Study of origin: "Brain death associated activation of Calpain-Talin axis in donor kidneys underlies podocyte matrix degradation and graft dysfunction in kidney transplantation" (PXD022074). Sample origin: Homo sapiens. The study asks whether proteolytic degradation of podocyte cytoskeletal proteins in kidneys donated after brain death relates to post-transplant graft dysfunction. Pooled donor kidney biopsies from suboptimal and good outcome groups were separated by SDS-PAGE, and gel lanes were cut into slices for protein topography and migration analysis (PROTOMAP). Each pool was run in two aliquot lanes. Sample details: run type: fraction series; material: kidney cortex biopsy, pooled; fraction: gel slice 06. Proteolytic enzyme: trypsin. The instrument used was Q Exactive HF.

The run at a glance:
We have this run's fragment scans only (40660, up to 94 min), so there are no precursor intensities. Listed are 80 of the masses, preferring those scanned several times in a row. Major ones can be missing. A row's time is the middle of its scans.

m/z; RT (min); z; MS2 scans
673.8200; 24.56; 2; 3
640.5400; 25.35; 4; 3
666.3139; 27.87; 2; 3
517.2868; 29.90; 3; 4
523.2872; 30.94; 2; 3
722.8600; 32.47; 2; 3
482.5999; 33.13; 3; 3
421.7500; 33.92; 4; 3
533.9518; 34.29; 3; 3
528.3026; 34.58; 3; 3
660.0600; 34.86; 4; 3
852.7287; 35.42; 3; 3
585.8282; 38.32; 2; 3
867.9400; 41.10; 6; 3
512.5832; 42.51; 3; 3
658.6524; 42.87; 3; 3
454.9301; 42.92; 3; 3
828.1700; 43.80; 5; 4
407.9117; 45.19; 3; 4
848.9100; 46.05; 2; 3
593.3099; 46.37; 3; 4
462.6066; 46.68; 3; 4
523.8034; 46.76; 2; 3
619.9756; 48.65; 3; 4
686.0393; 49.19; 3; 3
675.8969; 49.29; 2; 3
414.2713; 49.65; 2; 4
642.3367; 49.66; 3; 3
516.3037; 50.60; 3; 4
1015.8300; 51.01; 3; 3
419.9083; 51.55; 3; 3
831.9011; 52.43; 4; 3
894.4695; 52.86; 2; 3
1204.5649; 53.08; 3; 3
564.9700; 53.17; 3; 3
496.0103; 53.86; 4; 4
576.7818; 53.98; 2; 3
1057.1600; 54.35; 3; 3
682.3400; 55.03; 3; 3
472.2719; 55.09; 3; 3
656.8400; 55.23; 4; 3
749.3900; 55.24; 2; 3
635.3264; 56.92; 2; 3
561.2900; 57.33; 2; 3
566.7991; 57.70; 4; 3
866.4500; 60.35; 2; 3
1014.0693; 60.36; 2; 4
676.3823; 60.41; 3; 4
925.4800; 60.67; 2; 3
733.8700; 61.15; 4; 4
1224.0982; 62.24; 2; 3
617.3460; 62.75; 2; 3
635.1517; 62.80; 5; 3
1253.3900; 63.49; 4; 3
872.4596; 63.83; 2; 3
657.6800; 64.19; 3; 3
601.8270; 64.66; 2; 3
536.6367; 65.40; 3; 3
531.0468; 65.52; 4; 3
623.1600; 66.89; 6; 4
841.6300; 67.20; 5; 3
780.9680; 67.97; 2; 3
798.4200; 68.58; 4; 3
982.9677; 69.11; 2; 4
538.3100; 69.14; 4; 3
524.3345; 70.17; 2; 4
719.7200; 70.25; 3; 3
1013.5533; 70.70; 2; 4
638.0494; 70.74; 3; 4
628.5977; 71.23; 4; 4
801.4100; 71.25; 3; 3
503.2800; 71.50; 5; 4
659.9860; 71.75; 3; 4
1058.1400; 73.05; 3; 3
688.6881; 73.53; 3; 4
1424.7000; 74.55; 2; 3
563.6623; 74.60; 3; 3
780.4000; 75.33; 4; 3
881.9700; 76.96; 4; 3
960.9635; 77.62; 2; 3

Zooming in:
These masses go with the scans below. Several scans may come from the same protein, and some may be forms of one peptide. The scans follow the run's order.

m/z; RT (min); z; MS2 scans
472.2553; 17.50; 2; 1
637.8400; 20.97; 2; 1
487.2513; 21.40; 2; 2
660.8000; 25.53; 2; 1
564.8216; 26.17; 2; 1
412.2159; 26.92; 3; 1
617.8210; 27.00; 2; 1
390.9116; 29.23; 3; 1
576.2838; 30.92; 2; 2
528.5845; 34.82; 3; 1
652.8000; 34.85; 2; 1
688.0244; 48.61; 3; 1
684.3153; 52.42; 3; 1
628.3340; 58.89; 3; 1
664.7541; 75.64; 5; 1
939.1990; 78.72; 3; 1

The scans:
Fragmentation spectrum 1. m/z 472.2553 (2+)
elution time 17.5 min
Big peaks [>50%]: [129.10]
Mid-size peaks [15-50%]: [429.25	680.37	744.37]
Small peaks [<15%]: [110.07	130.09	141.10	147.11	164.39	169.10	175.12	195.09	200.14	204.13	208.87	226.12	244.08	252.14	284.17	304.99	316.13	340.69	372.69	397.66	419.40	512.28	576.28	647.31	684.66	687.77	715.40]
Best hit: AKPAM(+15.99)PQGK
Confidence: 99%
Source protein: a variant or close relative of ATP-citrate synthase (ACLY, P53396)
Peak assignments: y1-H2O 129.10, y1-NH3 130.09, y1 147.11, b2 200.14, y2 204.13, int(PAM(+15.99)) 316.13, y7-CH4SO 2+ 340.69, y7 2+ 372.69, y4 429.25, y5-CH4SO 512.28, y5 576.28, y6 647.31, y7-CH4SO 680.37, y7 744.37

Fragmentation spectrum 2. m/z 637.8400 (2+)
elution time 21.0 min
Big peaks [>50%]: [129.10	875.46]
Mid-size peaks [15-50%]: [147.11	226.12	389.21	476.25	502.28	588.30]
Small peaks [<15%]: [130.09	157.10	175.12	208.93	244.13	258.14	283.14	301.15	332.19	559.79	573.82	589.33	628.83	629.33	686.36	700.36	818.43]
Best hit: VGDKGTQLSGGQK
Confidence: 99%
Source protein: ATP-dependent translocase ABCB1 (ABCB1, P08183) (or a close relative)
Peak assignments: a2 129.10, y1-NH3 130.09, y1 147.11, b2 157.10, a3 244.13, y2-NH3 258.14, y3 332.19, y4 389.21, y5 476.25, y10 2+ 502.28, y11 2+ 559.79, y12 2+ 588.30, y6 589.33, prec-H2O 2+ 628.83, prec-NH3 2+ 629.33, b7 686.36, y7-NH3 700.36, y8 818.43, y9 875.46

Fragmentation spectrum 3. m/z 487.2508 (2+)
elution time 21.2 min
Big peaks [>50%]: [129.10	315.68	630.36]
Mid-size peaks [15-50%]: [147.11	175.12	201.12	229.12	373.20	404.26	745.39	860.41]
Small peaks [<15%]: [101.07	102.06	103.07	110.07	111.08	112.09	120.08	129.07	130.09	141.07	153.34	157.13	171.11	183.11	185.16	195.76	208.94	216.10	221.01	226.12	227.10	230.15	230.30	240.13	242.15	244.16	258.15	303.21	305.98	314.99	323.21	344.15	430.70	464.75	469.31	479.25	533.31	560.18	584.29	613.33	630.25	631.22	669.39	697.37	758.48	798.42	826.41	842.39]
Best hit: IDDPETKR
Confidence: 99%
Source protein: ATP-dependent translocase ABCB1 (ABCB1, P08183) (or a close relative)
Peak assignments: Imm-E 102.06, Imm-R-NH3 112.09, y1 175.12, a2 201.12, int(PE) 227.10, b2 229.12, int(TK) 230.15, y4-H2O 2+ 258.15, y2 303.21, y5 2+ 315.68, b3 344.15, y6 2+ 373.20, y3 404.26, y7 2+ 430.70, y4 533.31, y5-NH3 613.33, y5 630.36, y6 745.39, y7 860.41

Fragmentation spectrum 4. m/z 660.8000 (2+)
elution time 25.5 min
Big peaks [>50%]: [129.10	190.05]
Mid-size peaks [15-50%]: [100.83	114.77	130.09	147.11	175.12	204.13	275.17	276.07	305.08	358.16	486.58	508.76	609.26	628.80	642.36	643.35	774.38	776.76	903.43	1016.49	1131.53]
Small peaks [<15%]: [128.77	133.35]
Best hit: (+42.01)-M(+15.99)DLEGDRNGGAK
Confidence: 90%
Source protein: ATP-dependent translocase ABCB1 (ABCB1, P08183)
Peak assignments: y1-H2O 129.10, y1-NH3 130.09, y1 147.11, b1 190.05, y3 275.17, b2 305.08, int(DLE) 358.16, y10 2+ 508.76, prec-CH4SO 2+ 628.80, y8 774.38, y9 903.43, y10 1016.49, y11 1131.53

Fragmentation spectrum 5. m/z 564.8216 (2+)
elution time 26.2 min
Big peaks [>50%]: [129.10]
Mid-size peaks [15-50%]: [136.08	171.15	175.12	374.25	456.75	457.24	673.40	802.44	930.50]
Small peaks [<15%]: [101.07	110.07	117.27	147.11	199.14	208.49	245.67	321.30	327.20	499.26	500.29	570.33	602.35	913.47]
Best hit: VVQEALDKAR
Confidence: 99%
Source protein: ATP-dependent translocase ABCB1 (ABCB1, P08183) (or a close relative)
Peak assignments: Imm-Q 101.07, a2 171.15, y1 175.12, b2 199.14, b3 327.20, y3 374.25, y8-H2O 2+ 456.75, y8-NH3 2+ 457.24, y5 602.35, y6 673.40, y7 802.44, y8-NH3 913.47, y8 930.50

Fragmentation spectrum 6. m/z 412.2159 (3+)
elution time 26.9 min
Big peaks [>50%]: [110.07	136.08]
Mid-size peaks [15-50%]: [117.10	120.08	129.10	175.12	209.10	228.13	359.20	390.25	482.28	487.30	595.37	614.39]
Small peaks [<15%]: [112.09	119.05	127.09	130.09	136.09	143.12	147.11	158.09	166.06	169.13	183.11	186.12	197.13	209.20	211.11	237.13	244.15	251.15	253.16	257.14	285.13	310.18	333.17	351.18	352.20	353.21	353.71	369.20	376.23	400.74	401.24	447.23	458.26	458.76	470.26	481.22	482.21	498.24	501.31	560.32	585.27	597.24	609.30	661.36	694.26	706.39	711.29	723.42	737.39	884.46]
Best hit: NVHFSYPSRK
Confidence: 99%
Source protein: ATP-dependent translocase ABCB1 (ABCB1, P08183)
Peak assignments: Imm-H 110.07, Imm-R-NH3 112.09, Imm-F 120.08, y1-H2O 129.10, y1-NH3 130.09, Imm-Y 136.08, y1 147.11, a2 186.12, y4 2+ 244.15, int(HF-CO) 257.14, int(HF) 285.13, b3-H2O 333.17, b3 351.18, y6 2+ 369.20, y3 390.25, b4-NH3 481.22, y4 487.30, b4 498.24, b5 585.27, y6 737.39, y7 884.46

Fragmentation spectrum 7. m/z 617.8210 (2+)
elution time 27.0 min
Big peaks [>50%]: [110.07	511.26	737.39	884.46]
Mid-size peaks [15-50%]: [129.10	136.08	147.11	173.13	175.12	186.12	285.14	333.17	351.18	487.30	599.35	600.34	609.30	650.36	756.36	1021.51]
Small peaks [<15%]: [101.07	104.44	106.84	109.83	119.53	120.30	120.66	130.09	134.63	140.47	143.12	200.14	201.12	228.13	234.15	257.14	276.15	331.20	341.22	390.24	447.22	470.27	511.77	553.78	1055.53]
Same neutral mass as scan 6, at another charge and at about the same time. Shared peaks include that scan's b3, y1, y3, y4, y6 and y7.
Best hit: NVHFSYPSRK
Confidence: 99%
Source protein: ATP-dependent translocase ABCB1 (ABCB1, P08183)
Peak assignments: Imm-H 110.07, y1-H2O 129.10, y1-NH3 130.09, Imm-Y 136.08, y1 147.11, a2 186.12, int(HF-CO) 257.14, int(HF) 285.14, b3-H2O 333.17, b3 351.18, y3 390.24, y4-NH3 470.27, y4 487.30, y8 2+ 511.26, y5 650.36, y6 737.39, y7 884.46, y8 1021.51

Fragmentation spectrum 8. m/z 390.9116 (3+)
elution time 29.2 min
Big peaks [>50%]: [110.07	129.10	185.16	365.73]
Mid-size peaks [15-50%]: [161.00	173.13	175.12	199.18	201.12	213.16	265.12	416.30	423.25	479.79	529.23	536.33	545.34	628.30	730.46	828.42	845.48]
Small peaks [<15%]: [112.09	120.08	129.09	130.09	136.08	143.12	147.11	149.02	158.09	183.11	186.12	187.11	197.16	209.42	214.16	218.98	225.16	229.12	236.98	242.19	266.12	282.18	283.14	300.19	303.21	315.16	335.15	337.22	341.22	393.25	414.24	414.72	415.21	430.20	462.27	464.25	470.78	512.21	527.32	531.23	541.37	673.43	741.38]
Best hit: VLLDGKEIKR
Confidence: 99%
Source protein: ATP-dependent translocase ABCB1 (ABCB1, P08183)
Peak assignments: Imm-R-NH3 112.09, y1-NH3 158.09, y1 175.12, a2 185.16, int(GK) 186.12, int(LD-CO) 201.12, b2 213.16, b2 isotope 214.16, int(LD) 229.12, y2 303.21, y5 2+ 337.22, y6 2+ 365.73, y7-H2O 2+ 414.24, y3 416.30, y7 2+ 423.25, int(DGKE) 430.20, y8-H2O 2+ 470.78, y8 2+ 479.79, y9 2+ 536.33, y4 545.34, y6 730.46, y7 845.48
Apparently also in the isolation window: KLVSIVHGC(+57.02)R/3 at m/z 390.23, with b2 242.19, y2 335.15, y4 529.23, b5 541.37, y5 628.30, y6 741.38, y7 828.42

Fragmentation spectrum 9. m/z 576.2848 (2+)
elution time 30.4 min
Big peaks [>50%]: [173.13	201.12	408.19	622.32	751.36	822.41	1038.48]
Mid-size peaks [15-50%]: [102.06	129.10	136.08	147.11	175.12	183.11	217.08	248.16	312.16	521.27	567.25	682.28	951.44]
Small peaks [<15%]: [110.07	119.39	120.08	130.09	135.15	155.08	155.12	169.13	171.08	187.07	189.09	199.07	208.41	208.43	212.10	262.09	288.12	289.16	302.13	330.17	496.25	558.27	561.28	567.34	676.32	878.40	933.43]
Best hit: ISEAETLC(+57.02)TK
Confidence: 99%
Source protein: Superkiller complex protein 3 (SKIC3, Q6PGP7)
Peak assignments: Imm-E 102.06, y1-H2O 129.10, y1-NH3 130.09, y1 147.11, a2 173.13, b2-H2O 183.11, int(SE-CO) 189.09, int(SE-H2O) 199.07, b2 201.12, int(SE) 217.08, y2 248.16, int(C(+57.02)T) 262.09, int(SEA) 288.12, int(AET) 302.13, b3-H2O 312.16, b3 330.17, y3 408.19, y4 521.27, y5 622.32, y6 751.36, y7 822.41, y8-H2O 933.43, y8 951.44, y9 1038.48

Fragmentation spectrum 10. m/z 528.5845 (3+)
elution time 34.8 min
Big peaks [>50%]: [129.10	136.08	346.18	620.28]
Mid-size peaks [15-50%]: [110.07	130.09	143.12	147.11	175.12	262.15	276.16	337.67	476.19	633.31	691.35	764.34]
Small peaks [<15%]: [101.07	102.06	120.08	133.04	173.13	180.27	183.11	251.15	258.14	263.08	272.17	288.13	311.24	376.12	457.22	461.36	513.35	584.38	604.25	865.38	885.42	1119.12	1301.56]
Best hit: YGRENVTMDEIEK
Confidence: 99%
Source protein: ATP-dependent translocase ABCB1 (ABCB1, P08183)
Peak assignments: Imm-E 102.06, y1-H2O 129.10, y1-NH3 130.09, Imm-Y 136.08, y1 147.11, y2-H2O 258.14, y2 276.16, int(GREN) 457.22, b5 620.28, y5 633.31, y6 764.34, y7 865.38

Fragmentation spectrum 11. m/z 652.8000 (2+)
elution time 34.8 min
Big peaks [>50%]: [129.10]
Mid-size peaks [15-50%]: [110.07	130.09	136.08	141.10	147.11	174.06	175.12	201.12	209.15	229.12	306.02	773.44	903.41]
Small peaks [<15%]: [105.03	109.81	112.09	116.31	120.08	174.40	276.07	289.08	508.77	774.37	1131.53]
Compared with scan 4, this peptide measures about 16.00 Da lighter. Shared peaks include that scan's y1, y8, y9, y10 2+ and y11. Shifted by that mass: scan 4's b1 to 174.06, b2 to 289.08.
Best hit: (+42.01)-MDLEGDRNGGAK
Confidence: 90%
Source protein: ATP-dependent translocase ABCB1 (ABCB1, P08183)
Peak assignments: Imm-R-NH3 112.09, y1-H2O 129.10, y1-NH3 130.09, y1 147.11, b1 174.06, y2-NH3 201.12, b2 289.08, y10 2+ 508.77, y8 774.37, y9 903.41, y11 1131.53

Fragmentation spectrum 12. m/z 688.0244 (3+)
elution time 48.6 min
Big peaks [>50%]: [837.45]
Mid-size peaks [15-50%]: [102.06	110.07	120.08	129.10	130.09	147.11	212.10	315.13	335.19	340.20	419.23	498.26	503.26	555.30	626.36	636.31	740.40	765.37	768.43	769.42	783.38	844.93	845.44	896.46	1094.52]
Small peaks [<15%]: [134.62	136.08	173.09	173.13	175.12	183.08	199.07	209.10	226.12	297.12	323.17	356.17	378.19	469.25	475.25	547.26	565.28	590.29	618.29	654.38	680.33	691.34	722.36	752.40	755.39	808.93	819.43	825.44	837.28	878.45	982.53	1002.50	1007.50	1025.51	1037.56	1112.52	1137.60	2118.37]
Best hit: EANIHAFIESLPNKYSTK
Confidence: 99%
Source protein: ATP-dependent translocase ABCB1 (ABCB1, P08183)
Peak assignments: a1 102.06, Imm-H 110.07, Imm-F 120.08, y1-H2O 129.10, y1-NH3 130.09, Imm-Y 136.08, y1 147.11, a2 173.09, b2-H2O 183.08, int(HA) 209.10, int(PN) 212.10, b3-H2O 297.12, b3 315.13, y3 335.19, int(PNK) 340.20, int(HAF) 356.17, y7 2+ 419.23, int(IHAF) 469.25, y4 498.26, int(PNKY) 503.26, b5-H2O 547.26, b5 565.28, int(PNKYS) 590.29, b6-H2O 618.29, y5 626.36, b6 636.31, int(PNKYST) 691.34, y6 740.40, a7 755.39, b7-H2O 765.37, b7 783.38, y14-H2O 2+ 808.93, y7-H2O 819.43, y7 837.45, b8-H2O 878.45, b8 896.46, b9-H2O 1007.50, b9 1025.51, y9 1037.56, b10-H2O 1094.52, b10 1112.52

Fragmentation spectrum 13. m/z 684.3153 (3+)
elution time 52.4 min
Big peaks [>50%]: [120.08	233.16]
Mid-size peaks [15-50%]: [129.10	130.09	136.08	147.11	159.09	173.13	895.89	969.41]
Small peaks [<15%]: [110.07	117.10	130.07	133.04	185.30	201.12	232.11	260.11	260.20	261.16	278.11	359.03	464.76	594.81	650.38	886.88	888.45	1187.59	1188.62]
Best hit: no confident match

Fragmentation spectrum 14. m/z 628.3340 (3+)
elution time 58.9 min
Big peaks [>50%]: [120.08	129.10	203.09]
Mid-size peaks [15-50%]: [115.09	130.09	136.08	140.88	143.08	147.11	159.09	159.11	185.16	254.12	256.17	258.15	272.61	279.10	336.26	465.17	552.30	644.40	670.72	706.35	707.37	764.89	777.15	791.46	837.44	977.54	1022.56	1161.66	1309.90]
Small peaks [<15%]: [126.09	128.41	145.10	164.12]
Best hit: AALVDYLDGKAVDYIEK
Confidence: 99%
Source protein: Superkiller complex protein 3 (SKIC3, Q6PGP7)
Peak assignments: a2 115.09, y1-H2O 129.10, y1-NH3 130.09, Imm-Y 136.08, b2 143.08, y1 147.11, b3 256.17, y2-H2O 258.15, y4 552.30, y12 2+ 707.37, y13 2+ 764.89, y7 837.44, y9 1022.56

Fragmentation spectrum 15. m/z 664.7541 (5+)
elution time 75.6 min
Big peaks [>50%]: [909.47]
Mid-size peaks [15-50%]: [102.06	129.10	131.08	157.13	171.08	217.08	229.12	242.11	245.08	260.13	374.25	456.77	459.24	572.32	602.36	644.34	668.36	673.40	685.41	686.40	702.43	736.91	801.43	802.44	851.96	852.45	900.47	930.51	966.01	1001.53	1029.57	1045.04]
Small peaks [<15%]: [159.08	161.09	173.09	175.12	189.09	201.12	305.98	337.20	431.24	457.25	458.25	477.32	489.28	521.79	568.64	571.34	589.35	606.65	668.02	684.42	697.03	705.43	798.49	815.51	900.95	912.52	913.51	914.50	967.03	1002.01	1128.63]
Against scan 5, this peptide measures about 2191.11 Da heavier. Shared peaks include scan 5's y1, y3, y5, y6, y7 and y8.
Best hit: QPHILLLDEATSALDTESEKVVQEALDKAR
Confidence: 99%
Source protein: ATP-dependent translocase ABCB1 (ABCB1, P08183)
Peak assignments: Imm-E 102.06, int(SA-CO) 131.08, int(SA) 159.08, int(TS-CO) 161.09, int(TS-H2O) 171.08, int(AT) 173.09, y1 175.12, int(TS) 189.09, int(LD-CO) 201.12, int(DT) 217.08, int(LD) 229.12, int(ATS-H2O) 242.11, int(DE) 245.08, int(ATS) 260.13, y6 2+ 337.20, y3 374.25, b8-H2O 2+ 456.77, b8-NH3 2+ 457.25, b4-H2O 458.25, b4-NH3 459.24, int(HILL) 477.32, y4 489.28, b9-NH3 2+ 521.79, b5-H2O 571.34, b5-NH3 572.32, b5 589.35, y5 602.36, y16 3+ 606.65, y17 3+ 644.34, y18 3+ 668.02, y18 3+ isotope 668.36, y6 673.40, b6-H2O 684.42, b6-NH3 685.41, y19 3+ 697.03, b6 702.43, y13 2+ 736.91, b7-NH3 798.49, y14 2+ 801.43, y7 802.44, b7 815.51, y15 2+ 851.96, y16-H2O 2+ 900.47, y16-NH3 2+ 900.95, y16 2+ 909.47, b8-H2O 912.52, b8-NH3 913.51, y8 930.51, y17 2+ 966.01, y18 2+ 1001.53, y9 1029.57, y19 2+ 1045.04, y10 1128.63

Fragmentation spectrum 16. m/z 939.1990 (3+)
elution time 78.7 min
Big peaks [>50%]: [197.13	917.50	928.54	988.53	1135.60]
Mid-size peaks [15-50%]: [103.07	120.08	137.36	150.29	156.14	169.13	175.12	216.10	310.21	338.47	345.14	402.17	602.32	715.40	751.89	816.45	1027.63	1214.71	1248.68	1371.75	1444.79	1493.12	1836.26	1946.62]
Best hit: FLREIIGVVSQEPVLFATTIAENIR
Confidence: 90%
Source protein: ATP-dependent translocase ABCB1 (ABCB1, P08183)
Peak assignments: Imm-F 120.08, int(PV-CO) 169.13, y1 175.12, int(PV) 197.13, int(SQ) 216.10, int(PVL) 310.21, y5 602.32, y6 715.40, y7 816.45, y8 917.50, b8 928.54, y9 988.53, b9 1027.63, y10 1135.60, y11 1248.68, b12 1371.75, y13 1444.79

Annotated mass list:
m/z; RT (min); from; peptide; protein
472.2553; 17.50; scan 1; AKPAM(+15.99)PQGK; a variant or close relative of ACLY
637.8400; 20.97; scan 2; VGDKGTQLSGGQK; ABCB1 (or a close relative)
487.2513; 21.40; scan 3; IDDPETKR; ABCB1 (or a close relative)
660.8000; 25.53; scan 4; (+42.01)-M(+15.99)DLEGDRNGGAK; ABCB1
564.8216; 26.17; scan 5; VVQEALDKAR; ABCB1 (or a close relative)
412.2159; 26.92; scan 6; NVHFSYPSRK; ABCB1
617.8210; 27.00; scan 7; NVHFSYPSRK; ABCB1
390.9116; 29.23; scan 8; VLLDGKEIKR; ABCB1
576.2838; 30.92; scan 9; ISEAETLC(+57.02)TK; SKIC3
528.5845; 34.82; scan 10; YGRENVTMDEIEK; ABCB1
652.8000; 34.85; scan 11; (+42.01)-MDLEGDRNGGAK; ABCB1
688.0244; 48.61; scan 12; EANIHAFIESLPNKYSTK; ABCB1
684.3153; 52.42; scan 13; no label; -
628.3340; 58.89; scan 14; AALVDYLDGKAVDYIEK; SKIC3
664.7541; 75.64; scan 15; QPHILLLDEATSALDTESEKVVQEALDKAR; ABCB1
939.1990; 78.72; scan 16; FLREIIGVVSQEPVLFATTIAENIR; ABCB1

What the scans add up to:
- Scans 2, 3, 4, 5, 6, 7, 8, 10, 11, 12, 15 and 16: 10 peptides of ATP-dependent translocase ABCB1 (ABCB1, P08183). These scans cover residues 1-12, 396-405, 465-502, 742-749, 1094-1103, 1151-1181 and 1193-1222 of its 1280 residues. 3 of the peptides could also come from a close relative.
- Scans 9 and 14: 2 peptides of Superkiller complex protein 3 (SKIC3, Q6PGP7). These scans cover residues 682-698 and 1342-1351 of its 1564 residues.